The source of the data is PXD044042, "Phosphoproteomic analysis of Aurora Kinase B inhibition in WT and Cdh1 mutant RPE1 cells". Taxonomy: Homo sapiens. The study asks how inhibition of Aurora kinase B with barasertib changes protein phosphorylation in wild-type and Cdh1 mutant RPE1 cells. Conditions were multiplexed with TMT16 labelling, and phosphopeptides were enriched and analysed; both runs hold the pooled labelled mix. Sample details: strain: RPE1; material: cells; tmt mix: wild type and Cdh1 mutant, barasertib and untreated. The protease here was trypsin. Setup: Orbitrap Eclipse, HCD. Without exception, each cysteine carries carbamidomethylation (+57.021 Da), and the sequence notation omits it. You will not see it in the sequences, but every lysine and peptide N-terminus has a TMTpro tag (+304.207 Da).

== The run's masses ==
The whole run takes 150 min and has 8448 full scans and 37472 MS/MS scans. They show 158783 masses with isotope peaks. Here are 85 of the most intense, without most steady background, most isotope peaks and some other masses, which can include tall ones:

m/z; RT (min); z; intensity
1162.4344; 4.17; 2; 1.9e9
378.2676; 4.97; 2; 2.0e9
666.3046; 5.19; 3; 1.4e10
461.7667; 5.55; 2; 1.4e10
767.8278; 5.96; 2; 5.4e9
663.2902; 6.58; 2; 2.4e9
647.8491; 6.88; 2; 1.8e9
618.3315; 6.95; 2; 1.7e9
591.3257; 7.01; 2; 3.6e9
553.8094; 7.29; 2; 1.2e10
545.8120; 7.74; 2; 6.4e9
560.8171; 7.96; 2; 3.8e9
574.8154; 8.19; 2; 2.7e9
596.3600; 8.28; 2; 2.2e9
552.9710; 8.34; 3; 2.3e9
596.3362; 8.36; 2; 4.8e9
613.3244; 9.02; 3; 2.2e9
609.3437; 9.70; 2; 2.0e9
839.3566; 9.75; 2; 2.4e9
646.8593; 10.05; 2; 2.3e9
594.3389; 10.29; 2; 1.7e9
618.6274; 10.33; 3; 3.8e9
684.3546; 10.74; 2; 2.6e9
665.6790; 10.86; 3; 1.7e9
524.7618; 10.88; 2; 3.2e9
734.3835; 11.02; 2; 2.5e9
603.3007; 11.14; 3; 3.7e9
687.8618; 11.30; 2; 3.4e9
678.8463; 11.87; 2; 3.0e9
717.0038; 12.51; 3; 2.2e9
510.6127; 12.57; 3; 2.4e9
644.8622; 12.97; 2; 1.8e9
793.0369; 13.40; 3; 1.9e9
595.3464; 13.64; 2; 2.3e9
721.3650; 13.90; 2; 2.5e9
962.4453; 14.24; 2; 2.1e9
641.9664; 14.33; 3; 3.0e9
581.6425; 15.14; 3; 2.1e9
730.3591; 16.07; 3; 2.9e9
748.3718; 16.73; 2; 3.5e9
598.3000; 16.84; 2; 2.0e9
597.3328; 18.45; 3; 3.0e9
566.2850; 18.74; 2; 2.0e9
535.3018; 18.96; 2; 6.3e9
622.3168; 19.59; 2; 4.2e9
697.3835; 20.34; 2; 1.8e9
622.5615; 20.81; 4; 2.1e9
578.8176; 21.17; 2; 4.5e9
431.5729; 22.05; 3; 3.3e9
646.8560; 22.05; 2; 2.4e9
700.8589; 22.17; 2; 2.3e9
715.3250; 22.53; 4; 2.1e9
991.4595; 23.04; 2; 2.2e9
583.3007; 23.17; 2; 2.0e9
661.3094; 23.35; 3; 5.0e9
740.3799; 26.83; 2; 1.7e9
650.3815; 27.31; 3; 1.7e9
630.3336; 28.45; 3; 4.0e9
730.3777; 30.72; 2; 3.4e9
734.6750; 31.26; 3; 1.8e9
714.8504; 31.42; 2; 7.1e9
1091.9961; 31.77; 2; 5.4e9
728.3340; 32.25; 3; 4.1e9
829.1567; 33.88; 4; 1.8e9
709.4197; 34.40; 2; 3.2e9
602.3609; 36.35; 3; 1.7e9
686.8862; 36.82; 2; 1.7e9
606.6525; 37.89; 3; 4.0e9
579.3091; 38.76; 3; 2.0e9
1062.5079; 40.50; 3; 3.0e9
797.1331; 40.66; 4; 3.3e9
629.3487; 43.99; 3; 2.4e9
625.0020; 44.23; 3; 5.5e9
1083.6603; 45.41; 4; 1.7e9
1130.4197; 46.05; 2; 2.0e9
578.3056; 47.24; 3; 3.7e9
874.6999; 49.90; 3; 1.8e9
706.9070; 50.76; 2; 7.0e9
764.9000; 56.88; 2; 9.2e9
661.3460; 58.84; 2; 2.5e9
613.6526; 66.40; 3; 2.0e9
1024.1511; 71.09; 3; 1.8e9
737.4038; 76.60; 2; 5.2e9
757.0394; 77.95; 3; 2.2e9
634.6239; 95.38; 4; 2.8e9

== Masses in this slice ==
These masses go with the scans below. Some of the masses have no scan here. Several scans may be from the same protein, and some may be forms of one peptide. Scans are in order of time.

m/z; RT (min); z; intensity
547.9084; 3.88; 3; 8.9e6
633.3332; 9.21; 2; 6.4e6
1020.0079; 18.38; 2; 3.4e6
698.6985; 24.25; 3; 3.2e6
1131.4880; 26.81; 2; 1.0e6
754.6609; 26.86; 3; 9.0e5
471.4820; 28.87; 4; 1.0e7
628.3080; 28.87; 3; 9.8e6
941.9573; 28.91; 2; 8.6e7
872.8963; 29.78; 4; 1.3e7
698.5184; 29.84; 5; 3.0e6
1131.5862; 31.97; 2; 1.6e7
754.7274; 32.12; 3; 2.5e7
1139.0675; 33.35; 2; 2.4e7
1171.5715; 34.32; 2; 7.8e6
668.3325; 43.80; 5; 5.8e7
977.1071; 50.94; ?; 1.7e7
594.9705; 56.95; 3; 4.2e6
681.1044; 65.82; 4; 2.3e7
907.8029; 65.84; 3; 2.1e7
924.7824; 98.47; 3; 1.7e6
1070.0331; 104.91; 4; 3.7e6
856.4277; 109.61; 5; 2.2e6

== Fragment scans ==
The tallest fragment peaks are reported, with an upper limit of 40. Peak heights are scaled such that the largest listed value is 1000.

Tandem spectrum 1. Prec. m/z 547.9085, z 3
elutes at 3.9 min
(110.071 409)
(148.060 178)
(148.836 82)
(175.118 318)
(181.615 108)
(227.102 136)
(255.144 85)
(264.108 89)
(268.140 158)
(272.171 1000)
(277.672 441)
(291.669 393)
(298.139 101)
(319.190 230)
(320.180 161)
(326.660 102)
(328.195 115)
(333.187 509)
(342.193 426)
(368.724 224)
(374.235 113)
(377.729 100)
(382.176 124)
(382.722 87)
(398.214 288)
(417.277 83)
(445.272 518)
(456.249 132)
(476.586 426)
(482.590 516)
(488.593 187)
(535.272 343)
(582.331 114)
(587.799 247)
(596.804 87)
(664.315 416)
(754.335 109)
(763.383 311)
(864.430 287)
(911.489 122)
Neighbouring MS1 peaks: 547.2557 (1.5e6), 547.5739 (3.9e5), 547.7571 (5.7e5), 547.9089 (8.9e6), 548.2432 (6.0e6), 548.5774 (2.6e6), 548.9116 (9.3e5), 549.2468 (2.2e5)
What each peak is:
175.118: y1 +R
272.171: y2 +P
255.144: y2-NH3
398.214: y4-H3PO4
535.272: y5-H3PO4
268.140: y5-H3PO4(2+)
664.315: y6-H3PO4
763.383: y7-H3PO4
864.430: y8-H3PO4
445.272: b2-H3PO4
582.331: b3-H3PO4
291.669: b3-H3PO4(2+)
342.193: b4-H3PO4(2+)
382.176: b4-H2O(2+)
911.489: b6-H3PO4
456.249: b6-H3PO4(2+)
110.071: imm. H
Candidate sequences: {"S[Phospho]AHTVEHGS[Phospho]PR": "high"}
From: Scavenger receptor class F member 2 (SCARF2, Q96GP6)

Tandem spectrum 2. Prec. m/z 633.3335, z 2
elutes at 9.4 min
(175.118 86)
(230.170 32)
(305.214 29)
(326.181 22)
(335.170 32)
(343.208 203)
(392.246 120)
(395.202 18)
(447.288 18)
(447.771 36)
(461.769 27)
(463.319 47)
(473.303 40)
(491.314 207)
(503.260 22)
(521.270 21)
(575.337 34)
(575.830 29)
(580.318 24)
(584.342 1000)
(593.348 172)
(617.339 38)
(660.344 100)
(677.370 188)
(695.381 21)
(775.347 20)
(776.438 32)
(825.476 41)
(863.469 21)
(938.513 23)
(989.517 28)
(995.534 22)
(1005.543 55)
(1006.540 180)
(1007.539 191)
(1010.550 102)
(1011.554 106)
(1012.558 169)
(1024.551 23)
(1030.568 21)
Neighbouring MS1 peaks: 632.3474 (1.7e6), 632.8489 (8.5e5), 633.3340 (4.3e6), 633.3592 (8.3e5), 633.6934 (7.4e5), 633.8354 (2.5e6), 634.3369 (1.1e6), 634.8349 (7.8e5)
What each peak is:
175.118: y1 +R
343.208: y3 +PA
775.347: y7
392.246: b1 +S
491.314: b2 +V
326.181: y3-NH3
580.318: y6-H3PO4
677.370: y7-H3PO4
776.438: y8-H3PO4
473.303: b2-H2O
825.476: b6-H3PO4
463.319: a2
584.342: p-H3PO4(2+)
305.214: cleaved tag
Candidate sequences: {"SVPPAS[Phospho]PAR": "high"}
From: Scavenger receptor class F member 2 (SCARF2, Q96GP6)

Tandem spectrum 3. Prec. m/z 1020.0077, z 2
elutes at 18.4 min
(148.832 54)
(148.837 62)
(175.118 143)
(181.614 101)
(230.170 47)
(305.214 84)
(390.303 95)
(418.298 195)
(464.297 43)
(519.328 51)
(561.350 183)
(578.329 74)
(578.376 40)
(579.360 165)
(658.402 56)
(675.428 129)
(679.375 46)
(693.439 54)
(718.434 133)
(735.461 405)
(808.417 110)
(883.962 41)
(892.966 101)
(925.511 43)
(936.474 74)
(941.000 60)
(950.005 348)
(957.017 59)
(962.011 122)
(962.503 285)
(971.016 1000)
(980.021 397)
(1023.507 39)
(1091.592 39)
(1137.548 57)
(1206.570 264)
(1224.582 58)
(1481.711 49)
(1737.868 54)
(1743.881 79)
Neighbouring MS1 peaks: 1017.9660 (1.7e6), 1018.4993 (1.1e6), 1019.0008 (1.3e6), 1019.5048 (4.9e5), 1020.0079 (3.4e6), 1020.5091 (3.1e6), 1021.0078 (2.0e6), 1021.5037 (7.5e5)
What each peak is:
175.118: y1 +R
735.461: y6
418.298: b1 +I
578.329: b2 +C
679.375: b3 +T
808.417: b4 +E
936.474: b5 +Q
1023.507: b6 +S
1137.548: b7 +N
718.434: y6-NH3
1206.570: b8-H3PO4
883.962: b13-H3PO4(2+)
390.303: a1
971.016: p-H3PO4(2+)
464.297: internal PPIR
561.350: internal PPPIR
305.214: cleaved tag
Candidate sequences: {"ICTEQSNS[Phospho]PPPIRR": "high"}
From: Tyrosine-protein phosphatase non-receptor type 14 (PTPN14, Q15678)

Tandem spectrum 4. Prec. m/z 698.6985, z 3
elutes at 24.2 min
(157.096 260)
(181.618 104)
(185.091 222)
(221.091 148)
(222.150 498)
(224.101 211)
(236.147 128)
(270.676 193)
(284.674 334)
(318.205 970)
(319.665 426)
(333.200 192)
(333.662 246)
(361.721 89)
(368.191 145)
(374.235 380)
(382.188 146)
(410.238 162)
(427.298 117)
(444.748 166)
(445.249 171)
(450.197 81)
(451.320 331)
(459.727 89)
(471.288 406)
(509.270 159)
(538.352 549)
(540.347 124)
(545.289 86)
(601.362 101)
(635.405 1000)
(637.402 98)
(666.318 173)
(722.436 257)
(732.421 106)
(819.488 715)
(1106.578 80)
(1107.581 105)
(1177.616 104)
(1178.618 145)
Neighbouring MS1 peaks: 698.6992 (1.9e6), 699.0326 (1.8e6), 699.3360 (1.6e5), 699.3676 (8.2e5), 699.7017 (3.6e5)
What each peak is:
451.320: y1 +K
538.352: y2 +S
635.405: y3 +P
318.205: y3(2+)
722.436: y4 +S
361.721: y4(2+)
819.488: y5 +P
666.318: b3 +S[Phospho]PP
471.288: b2-H3PO4
1106.578: b9-H3PO4
157.096: internal PS-CO
185.091: internal PS
1107.581: b9-H3PO4 iso1
Candidate sequences: {"S[Phospho]PPPPGSEAAPSPSK": "high"}
From: Scavenger receptor class F member 2 (SCARF2, Q96GP6)

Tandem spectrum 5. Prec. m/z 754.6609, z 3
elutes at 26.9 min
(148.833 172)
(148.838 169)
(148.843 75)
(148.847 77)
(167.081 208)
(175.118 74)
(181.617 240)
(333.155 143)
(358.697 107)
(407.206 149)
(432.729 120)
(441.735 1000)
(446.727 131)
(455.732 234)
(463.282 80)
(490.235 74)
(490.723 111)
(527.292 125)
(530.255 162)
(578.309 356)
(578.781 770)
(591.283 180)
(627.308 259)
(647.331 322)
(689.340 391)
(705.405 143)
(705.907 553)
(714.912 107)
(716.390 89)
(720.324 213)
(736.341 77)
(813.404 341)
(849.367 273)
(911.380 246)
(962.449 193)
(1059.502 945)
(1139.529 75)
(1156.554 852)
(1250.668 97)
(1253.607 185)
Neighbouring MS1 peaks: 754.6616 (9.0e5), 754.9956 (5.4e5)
What each peak is:
175.118: y1 +R
490.235: y5
591.283: y6 +T
720.324: y7 +E
849.367: y8 +E
962.449: y9 +L
1059.502: y10 +P
530.255: y10(2+)
1156.554: y11 +P
578.781: y11(2+)
1253.607: y12 +P
627.308: y12(2+)
463.282: b2 +GT
578.309: b3 +D
1139.529: y11-NH3
647.331: b4-H3PO4
911.380: b6-H3PO4
Candidate sequences: {"GTDS[Phospho]PS[Phospho]PPPLEETSNGGR": "high"}
From: C2 domain-containing protein 3 (C2CD3, Q4AC94)

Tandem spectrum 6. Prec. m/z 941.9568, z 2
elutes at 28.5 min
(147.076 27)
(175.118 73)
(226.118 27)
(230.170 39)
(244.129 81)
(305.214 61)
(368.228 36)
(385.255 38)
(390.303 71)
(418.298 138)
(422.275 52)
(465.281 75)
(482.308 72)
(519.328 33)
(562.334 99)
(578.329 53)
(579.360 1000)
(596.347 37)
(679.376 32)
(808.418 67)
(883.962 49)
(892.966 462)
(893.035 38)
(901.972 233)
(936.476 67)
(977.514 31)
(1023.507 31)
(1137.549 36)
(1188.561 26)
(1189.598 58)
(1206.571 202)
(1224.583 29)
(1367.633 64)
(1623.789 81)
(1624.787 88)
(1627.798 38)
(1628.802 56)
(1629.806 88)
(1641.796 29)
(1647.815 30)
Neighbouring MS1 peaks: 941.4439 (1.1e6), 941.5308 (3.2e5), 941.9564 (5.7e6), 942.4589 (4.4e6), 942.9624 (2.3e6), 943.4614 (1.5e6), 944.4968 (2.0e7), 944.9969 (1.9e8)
Compared with scan 3, this peptide measures about 156.10 Da lighter. The peaks in common include scan 3's b1, b2, b3, b4, b5, b6, b7 and y1. Moved by the same mass: scan 3's y6 to 579.360 (y5 here).
What each peak is:
175.118: y1 +R
385.255: y3 +PI
482.308: y4 +P
579.360: y5 +P
418.298: b1 +I
578.329: b2 +C
679.376: b3 +T
808.418: b4 +E
936.476: b5 +Q
1023.507: b6 +S
1137.549: b7 +N
368.228: y3-NH3
465.281: y4-NH3
562.334: y5-NH3
977.514: y9-H3PO4
1367.633: y12-H3PO4
1206.571: b8-H3PO4
390.303: a1
892.966: p-H3PO4(2+)
305.214: cleaved tag
Candidate sequences: {"ICTEQSNS[Phospho]PPPIR": "high"}
From: Tyrosine-protein phosphatase non-receptor type 14 (PTPN14, Q15678)

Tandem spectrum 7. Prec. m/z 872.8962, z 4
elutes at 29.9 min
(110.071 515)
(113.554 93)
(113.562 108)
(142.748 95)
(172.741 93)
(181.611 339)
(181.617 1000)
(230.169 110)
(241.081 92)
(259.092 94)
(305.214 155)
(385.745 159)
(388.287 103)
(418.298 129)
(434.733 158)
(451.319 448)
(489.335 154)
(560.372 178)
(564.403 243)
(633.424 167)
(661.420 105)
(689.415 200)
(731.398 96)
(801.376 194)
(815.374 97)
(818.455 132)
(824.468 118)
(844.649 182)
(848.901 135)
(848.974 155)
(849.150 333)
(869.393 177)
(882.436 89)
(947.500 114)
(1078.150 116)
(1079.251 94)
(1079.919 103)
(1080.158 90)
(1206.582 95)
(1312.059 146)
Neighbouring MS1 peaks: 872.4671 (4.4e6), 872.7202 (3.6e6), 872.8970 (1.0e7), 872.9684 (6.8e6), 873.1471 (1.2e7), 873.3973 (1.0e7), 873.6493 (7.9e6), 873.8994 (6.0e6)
What each peak is:
451.319: y1 +K
564.403: y2 +L
731.398: y3 +S[Phospho]
434.733: y4(2+) +H
418.298: b1 +I
489.335: b2 +A
560.372: b3 +A
689.415: b4 +E
818.455: b5 +E
947.500: b6 +E
633.424: y3-H3PO4
385.745: y4-H3PO4(2+)
661.420: a4
110.071: imm. H
305.214: cleaved tag
Candidate sequences: {"IAAEEEEENDGHYQEEEEGGAHS[Phospho]LK": "fairly high"}
From: Autophagy-related protein 2 homolog B (ATG2B, Q96BY7)

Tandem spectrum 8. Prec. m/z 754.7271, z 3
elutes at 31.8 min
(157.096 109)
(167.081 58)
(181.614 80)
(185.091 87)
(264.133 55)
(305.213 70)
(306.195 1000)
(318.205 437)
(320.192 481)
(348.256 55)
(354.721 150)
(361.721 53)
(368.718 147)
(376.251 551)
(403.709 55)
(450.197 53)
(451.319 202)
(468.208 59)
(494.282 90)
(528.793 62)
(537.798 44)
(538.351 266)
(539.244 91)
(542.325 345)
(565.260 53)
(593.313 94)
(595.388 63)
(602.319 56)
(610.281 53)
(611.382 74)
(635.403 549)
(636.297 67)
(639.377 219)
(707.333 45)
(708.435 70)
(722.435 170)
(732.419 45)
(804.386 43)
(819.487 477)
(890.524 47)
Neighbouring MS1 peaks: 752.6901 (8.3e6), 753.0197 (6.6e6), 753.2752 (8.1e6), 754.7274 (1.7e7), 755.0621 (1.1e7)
Compared with scan 4, the neutral mass is about 168.09 Da heavier. Shared peaks include scan 4's y1, y2, y3, y3(2+), y4, y4(2+) and y5.
What each peak is:
451.319: y1 +K
538.351: y2 +S
635.403: y3 +P
318.205: y3(2+)
722.435: y4 +S
361.721: y4(2+)
819.487: y5 +P
890.524: y6 +A
376.251: b1 +A
542.325: b3-H3PO4
639.377: b4-H3PO4
348.256: a1
157.096: internal PS-CO
167.081: internal PS-H2O
185.091: internal PS
468.208: internal PPGSE
539.244: internal PPGSEA
565.260: internal PPPGSE
305.213: cleaved tag
Candidate sequences: {"APS[Phospho]PPPPGSEAAPSPSK": "high"}
From: Scavenger receptor class F member 2 (SCARF2, Q96GP6)

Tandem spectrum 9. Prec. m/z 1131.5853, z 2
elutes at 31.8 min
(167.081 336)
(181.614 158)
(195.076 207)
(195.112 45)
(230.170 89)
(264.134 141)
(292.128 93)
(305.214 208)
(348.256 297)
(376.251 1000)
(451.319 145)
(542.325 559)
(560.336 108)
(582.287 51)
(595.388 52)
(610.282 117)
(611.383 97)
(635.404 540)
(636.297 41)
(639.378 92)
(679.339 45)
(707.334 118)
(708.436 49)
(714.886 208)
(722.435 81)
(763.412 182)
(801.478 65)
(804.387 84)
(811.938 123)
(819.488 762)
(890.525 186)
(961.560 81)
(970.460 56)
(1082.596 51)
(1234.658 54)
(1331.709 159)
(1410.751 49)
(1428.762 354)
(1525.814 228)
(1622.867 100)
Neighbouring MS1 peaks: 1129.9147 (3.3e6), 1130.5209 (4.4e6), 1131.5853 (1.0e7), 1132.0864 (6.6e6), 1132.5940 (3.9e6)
The same neutral mass as scan 8, at another charge and at about the same time. Shared peaks include scan 8's b1, y1, y3, y4, y5 and y6.
What each peak is:
451.319: y1 +K
635.404: y3 +PS
722.435: y4 +S
819.488: y5 +P
890.525: y6 +A
961.560: y7 +A
1234.658: y10 +GSE
1331.709: y11 +P
1428.762: y12 +P
714.886: y12(2+)
1525.814: y13 +P
763.412: y13(2+)
1622.867: y14 +P
811.938: y14(2+)
376.251: b1 +A
801.478: y5-H2O
1410.751: y12-H2O
542.325: b3-H3PO4
639.378: b4-H3PO4
348.256: a1
1082.596: p-H3PO4(2+)
195.112: internal PP
305.214: cleaved tag
Candidate sequences: {"APS[Phospho]PPPPGSEAAPSPSK": "high"}
From: Scavenger receptor class F member 2 (SCARF2, Q96GP6)

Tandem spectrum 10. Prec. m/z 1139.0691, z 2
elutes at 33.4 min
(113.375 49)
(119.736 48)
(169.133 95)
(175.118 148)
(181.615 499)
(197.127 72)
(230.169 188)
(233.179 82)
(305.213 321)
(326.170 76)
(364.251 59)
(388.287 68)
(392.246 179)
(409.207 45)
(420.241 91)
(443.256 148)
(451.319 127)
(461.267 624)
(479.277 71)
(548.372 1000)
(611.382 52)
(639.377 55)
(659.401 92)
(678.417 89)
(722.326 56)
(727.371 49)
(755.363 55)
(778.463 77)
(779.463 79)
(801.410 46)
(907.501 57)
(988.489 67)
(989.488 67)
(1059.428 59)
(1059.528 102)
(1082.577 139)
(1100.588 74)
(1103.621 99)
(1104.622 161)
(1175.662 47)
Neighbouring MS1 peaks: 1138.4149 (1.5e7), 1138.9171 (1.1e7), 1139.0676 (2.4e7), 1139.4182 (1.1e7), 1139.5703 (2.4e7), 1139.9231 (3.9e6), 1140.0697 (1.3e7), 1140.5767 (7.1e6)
What each peak is:
451.319: y1 +K
548.372: y2 +P
778.463: y4 +TE
907.501: y5 +E
1103.621: y7 +PV
392.246: b1 +S
755.363: b4 +S[Phospho]PV
659.401: y3-H2O
461.267: b2-H3PO4
364.251: a1
727.371: a4
169.133: internal PV-CO
197.127: internal PV
326.170: internal PVE
305.213: cleaved tag
Candidate sequences: {"SS[Phospho]PVCSTAPVETEPK": "fairly high", "SSPVCS[Phospho]TAPVETEPK": "very low"}
Positional isomers that this scan does not fully resolve.
From: Autophagy-related protein 2 homolog B (ATG2B, Q96BY7)

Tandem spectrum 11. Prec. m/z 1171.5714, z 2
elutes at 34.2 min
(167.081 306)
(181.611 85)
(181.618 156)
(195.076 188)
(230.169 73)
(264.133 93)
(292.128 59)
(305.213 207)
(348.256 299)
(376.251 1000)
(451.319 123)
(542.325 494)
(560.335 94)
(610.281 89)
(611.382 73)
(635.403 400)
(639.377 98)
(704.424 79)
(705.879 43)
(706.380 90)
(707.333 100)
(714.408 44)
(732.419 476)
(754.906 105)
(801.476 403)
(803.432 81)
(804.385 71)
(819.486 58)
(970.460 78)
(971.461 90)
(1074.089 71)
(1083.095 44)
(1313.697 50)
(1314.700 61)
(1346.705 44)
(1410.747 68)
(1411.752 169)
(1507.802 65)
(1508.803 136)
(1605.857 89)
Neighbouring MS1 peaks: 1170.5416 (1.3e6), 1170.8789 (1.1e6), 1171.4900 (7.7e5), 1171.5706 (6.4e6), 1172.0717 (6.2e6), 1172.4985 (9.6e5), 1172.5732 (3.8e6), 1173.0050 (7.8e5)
Compared with scan 8, the neutral mass is about 79.97 Da heavier. Recurring here: that scan's b1, y1 and y3.
What each peak is:
451.319: y1 +K
635.403: y3 +PS
376.251: b1 +A
704.424: y4-H3PO4
801.476: y5-H3PO4
1313.697: y11-H3PO4
1410.747: y12-H3PO4
705.879: y12-H3PO4(2+)
1507.802: y13-H3PO4
542.325: b3-H3PO4
639.377: b4-H3PO4
348.256: a1
305.213: cleaved tag
1314.700: y11-H3PO4 iso1
Candidate sequences: {"APS[Phospho]PPPPGSEAAPS[Phospho]PSK": "high"}
From: Scavenger receptor class F member 2 (SCARF2, Q96GP6)

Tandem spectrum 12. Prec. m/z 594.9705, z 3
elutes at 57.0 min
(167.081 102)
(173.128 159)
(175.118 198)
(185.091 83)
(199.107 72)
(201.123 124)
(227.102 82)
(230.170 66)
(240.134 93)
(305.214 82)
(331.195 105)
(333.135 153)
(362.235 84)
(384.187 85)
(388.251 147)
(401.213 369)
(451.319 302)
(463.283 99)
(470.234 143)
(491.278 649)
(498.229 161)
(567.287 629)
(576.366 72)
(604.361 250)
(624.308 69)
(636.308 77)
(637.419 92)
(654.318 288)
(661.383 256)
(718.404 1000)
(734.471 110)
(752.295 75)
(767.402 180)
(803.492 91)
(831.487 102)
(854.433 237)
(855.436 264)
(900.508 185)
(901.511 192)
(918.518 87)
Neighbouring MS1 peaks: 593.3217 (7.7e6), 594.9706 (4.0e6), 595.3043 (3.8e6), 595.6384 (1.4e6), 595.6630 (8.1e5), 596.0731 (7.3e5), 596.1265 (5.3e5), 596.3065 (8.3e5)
What each peak is:
175.118: y1 +R
401.213: y3 +PE
333.135: y5(2+) +PS[Phospho]
752.295: y6 +S
362.235: b1 +G
491.278: b2 +E
604.361: b3 +I
661.383: b4 +G
718.404: b5 +G
831.487: b6 +L
918.518: b7 +S
384.187: y3-NH3
470.234: y4-H3PO4
567.287: y5-H3PO4
654.318: y6-H3PO4
767.402: y7-H3PO4
854.433: y8-H3PO4
900.508: b7-H2O
463.283: a2
576.366: a3
803.492: a6
167.081: internal SP-H2O
173.128: internal LS-CO
185.091: internal SP
199.107: internal PE-CO
201.123: internal LS
227.102: internal PE
305.214: cleaved tag
901.511: b7-H2O iso1
Candidate sequences: {"GEIGGLSLSPS[Phospho]PER": "high"}
From: Scavenger receptor class F member 2 (SCARF2, Q96GP6)

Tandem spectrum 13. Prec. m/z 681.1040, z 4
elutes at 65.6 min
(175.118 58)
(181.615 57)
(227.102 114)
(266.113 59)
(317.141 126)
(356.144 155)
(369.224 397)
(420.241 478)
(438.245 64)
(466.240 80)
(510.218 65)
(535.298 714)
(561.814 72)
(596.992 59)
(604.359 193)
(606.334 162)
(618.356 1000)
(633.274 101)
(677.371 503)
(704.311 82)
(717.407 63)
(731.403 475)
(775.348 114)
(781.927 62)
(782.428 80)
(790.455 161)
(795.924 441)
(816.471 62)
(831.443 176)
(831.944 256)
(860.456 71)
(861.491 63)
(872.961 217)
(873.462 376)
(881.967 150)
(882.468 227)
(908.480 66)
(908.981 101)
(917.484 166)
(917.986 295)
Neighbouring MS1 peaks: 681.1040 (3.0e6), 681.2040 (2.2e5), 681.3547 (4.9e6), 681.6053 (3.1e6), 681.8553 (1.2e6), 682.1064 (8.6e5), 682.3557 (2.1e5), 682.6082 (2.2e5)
What each peak is:
175.118: y1 +R
369.224: y3 +PP
633.274: y5 +PS[Phospho]
317.141: y5(2+)
704.311: y6 +A
775.348: y7 +A
420.241: b1 +D
561.814: b8(2+)
618.356: b9(2+) +L
731.403: b11(2+) +PE
795.924: b12(2+) +E
831.443: b13(2+) +A
881.967: b14(2+) +T
917.484: b15(2+) +A
438.245: y4-H3PO4
535.298: y5-H3PO4
606.334: y6-H3PO4
677.371: y7-H3PO4
790.455: y8-H3PO4
861.491: y9-H3PO4
872.961: b14-H2O(2+)
908.480: b15-H2O(2+)
908.981: b15-NH3(2+)
227.102: internal PE
356.144: internal PEE
831.944: b13(2+) iso1
873.462: b14-H2O(2+) iso1
882.468: b14(2+) iso1
917.986: b15(2+) iso1
Candidate sequences: {"DPTPRPPGLPEEATALAAPS[Phospho]PPR": "high"}
From: Scavenger receptor class F member 2 (SCARF2, Q96GP6)

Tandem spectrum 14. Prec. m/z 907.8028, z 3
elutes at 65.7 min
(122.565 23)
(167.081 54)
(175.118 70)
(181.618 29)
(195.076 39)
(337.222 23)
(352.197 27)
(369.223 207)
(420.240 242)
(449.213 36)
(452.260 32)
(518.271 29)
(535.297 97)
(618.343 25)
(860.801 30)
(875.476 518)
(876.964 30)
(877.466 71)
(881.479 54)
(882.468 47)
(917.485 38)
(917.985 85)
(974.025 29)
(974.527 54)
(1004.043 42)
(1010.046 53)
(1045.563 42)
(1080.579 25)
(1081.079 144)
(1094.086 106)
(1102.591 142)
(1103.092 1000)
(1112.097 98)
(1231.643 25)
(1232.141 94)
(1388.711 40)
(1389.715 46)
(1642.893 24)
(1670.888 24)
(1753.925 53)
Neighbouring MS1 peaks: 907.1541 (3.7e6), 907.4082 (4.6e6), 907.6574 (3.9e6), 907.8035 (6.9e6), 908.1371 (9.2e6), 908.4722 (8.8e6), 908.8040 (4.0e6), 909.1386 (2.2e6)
Same neutral mass as scan 13, at another charge and at about the same time. Recurring here: scan 13's b1, b15(2+), y1 and y3.
What each peak is:
175.118: y1 +R
369.223: y3 +PP
420.240: b1 +D
618.343: b3 +PT
917.485: b15(2+)
974.025: b16(2+) +L
352.197: y3-NH3
535.297: y5-H3PO4
1388.711: y14-H3PO4
876.964: y18-H3PO4(2+)
1102.591: y22-H3PO4(2+)
452.260: internal PTPR
974.527: b16(2+) iso1
1389.715: y14-H3PO4 iso1
Candidate sequences: {"DPTPRPPGLPEEATALAAPS[Phospho]PPR": "fairly high"}
From: Scavenger receptor class F member 2 (SCARF2, Q96GP6)

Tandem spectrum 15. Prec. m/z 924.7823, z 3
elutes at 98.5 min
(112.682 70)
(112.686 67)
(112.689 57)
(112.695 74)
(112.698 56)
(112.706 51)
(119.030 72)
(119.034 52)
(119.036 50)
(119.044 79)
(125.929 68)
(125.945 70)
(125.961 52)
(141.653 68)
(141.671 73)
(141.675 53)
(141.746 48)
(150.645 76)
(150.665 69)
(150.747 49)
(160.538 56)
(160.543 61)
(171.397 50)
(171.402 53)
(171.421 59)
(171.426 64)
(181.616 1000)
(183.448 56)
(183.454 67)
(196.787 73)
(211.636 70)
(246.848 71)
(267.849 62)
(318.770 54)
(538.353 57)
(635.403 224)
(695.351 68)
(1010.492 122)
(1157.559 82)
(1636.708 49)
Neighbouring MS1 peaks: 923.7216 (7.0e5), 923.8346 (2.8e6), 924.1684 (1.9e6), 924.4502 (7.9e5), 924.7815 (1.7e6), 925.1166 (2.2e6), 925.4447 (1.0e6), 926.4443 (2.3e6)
What each peak is:
538.353: y2 +SK
635.403: y3 +P
695.351: b4
1010.492: b7 +ISD
1157.559: b8 +F
Candidate sequences: {"SDTSISDFLS[Phospho]EEDDIVPSK": "fairly high"}
From: C2 domain-containing protein 3 (C2CD3, Q4AC94)

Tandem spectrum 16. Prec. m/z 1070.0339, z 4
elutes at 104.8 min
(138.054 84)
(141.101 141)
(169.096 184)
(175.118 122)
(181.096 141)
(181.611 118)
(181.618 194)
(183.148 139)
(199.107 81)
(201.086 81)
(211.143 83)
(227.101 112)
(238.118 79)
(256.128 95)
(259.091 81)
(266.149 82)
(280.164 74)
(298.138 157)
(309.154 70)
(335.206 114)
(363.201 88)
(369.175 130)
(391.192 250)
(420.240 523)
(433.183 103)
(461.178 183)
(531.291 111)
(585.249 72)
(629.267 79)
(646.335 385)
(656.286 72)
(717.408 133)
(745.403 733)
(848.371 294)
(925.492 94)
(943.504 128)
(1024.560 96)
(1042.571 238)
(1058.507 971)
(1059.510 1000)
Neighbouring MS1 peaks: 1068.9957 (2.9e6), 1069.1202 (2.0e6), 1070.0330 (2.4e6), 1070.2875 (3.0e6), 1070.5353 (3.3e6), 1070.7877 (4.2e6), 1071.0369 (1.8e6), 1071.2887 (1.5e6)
What each peak is:
175.118: y1 +R
391.192: y3 +SE
848.371: y8
1058.507: y10 +PL
420.240: b1 +D
646.335: b3 +PE
745.403: b4 +V
943.504: b6 +PT
1042.571: b7 +V
925.492: b6-H2O
1024.560: b7-H2O
717.408: a4
141.101: internal PA-CO
169.096: internal PA
181.096: internal PT-H2O
183.148: internal PL-CO
199.107: internal PT
201.086: internal AE
211.143: internal PL
227.101: internal PE
238.118: internal PAS-H2O
256.128: internal PAS
259.091: internal EE
266.149: internal PAP
298.138: internal PAE
369.175: internal PAEA
461.178: internal PS[Phospho]PV
585.249: internal PASAEE
629.267: internal PAPS[Phospho]PV
1059.510: y10 iso1
Candidate sequences: {"DPEVPTVPAEAPAPS[Phospho]PVPLTTPASAEEAIPLPASSDSER": "very low", "DPEVPTVPAEAPAPSPVPLTT[Phospho]PASAEEAIPLPASSDSER": "very low", "DPEVPTVPAEAPAPSPVPLTTPAS[Phospho]AEEAIPLPASSDSER": "very low"}
Positional isomers that this scan does not fully resolve.
From: Scavenger receptor class F member 2 (SCARF2, Q96GP6), if the peptide is right

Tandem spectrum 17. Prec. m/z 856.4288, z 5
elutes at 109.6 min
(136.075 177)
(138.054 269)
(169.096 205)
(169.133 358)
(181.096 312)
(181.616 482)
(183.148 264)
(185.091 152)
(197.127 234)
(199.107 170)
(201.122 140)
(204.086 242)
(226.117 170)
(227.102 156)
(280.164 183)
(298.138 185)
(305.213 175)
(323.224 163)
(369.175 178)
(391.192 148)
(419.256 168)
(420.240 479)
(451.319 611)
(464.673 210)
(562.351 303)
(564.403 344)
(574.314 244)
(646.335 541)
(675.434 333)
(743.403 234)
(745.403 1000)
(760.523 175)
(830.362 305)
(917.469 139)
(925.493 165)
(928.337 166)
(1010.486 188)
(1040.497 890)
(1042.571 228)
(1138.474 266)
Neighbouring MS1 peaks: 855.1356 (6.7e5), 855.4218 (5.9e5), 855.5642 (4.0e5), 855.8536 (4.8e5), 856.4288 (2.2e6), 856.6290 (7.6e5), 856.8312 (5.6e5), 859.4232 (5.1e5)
What each peak is:
391.192: y3 +SER
928.337: y8
464.673: y8(2+)
1138.474: y10 +PL
420.240: b1 +D
646.335: b3 +PE
745.403: b4 +V
1042.571: b7 +PTV
830.362: y8-H3PO4
1040.497: y10-H3PO4
925.493: b6-H2O
298.138: internal PAE
369.175: internal PAEA
305.213: cleaved tag
Candidate sequences: {"DPEVPTVPAEAPAPSPVPLTTPASAEEAIPLPASS[Phospho]DSER selected as M+1": "very low", "DPEVPTVPAEAPAPSPVPLTTPASAEEAIPLPAS[Phospho]SDSER selected as M+1": "very low"}
Positional isomers that this scan does not fully resolve.
From: Scavenger receptor class F member 2 (SCARF2, Q96GP6), if the peptide is right

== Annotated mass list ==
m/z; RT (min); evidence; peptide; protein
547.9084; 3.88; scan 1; S[Phospho]AHTVEHGS[Phospho]PR; SCARF2
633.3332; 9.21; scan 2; SVPPAS[Phospho]PAR; SCARF2
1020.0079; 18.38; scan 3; ICTEQSNS[Phospho]PPPIRR; PTPN14
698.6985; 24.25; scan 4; S[Phospho]PPPPGSEAAPSPSK; SCARF2
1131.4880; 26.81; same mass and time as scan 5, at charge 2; GTDS[Phospho]PS[Phospho]PPPLEETSNGGR; C2CD3
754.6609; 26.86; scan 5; GTDS[Phospho]PS[Phospho]PPPLEETSNGGR; C2CD3
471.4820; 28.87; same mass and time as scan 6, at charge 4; ICTEQSNS[Phospho]PPPIR; PTPN14
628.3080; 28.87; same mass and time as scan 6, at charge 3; ICTEQSNS[Phospho]PPPIR; PTPN14
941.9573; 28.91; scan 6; ICTEQSNS[Phospho]PPPIR; PTPN14
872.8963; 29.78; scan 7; IAAEEEEENDGHYQEEEEGGAHS[Phospho]LK; ATG2B
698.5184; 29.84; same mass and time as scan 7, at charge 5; IAAEEEEENDGHYQEEEEGGAHS[Phospho]LK; ATG2B
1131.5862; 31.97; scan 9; APS[Phospho]PPPPGSEAAPSPSK; SCARF2
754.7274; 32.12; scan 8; APS[Phospho]PPPPGSEAAPSPSK; SCARF2
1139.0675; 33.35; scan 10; SS[Phospho]PVCSTAPVETEPK (site uncertain); ATG2B
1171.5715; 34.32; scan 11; APS[Phospho]PPPPGSEAAPS[Phospho]PSK; SCARF2
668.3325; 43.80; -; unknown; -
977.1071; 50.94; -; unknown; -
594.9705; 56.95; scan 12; GEIGGLSLSPS[Phospho]PER; SCARF2
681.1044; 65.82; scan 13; DPTPRPPGLPEEATALAAPS[Phospho]PPR; SCARF2
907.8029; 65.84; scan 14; DPTPRPPGLPEEATALAAPS[Phospho]PPR; SCARF2
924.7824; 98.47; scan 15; SDTSISDFLS[Phospho]EEDDIVPSK; C2CD3
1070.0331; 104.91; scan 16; DPEVPTVPAEAPAPS[Phospho]PVPLTTPASAEEAIPLPASSDSER (only a guess); SCARF2, if the peptide is right
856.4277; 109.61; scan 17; DPEVPTVPAEAPAPSPVPLTTPASAEEAIPLPASS[Phospho]DSER selected as M+1 (only a guess); SCARF2, if the peptide is right

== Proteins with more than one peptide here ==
- Scans 1, 2, 4, 8, 9, 11, 12, 13 and 14: 6 peptides of Scavenger receptor class F member 2 (SCARF2, Q96GP6). These scans cover residues 643-656, 685-701, 710-720, 723-745 and 811-819 of its 871 residues. Scans 16 and 17 may belong here too.
- Scans 3 and 6: 2 peptides of Tyrosine-protein phosphatase non-receptor type 14 (PTPN14, Q15678). These scans cover residues 307-320 of its 1187 residues.
- Scans 5 and 15: 2 peptides of C2 domain-containing protein 3 (C2CD3, Q4AC94). These scans cover residues 457-475 and 2015-2032 of its 2353 residues.
- Scans 7 and 10: 2 peptides of Autophagy-related protein 2 homolog B (ATG2B, Q96BY7). These scans cover residues 239-253 and 864-888 of its 2078 residues.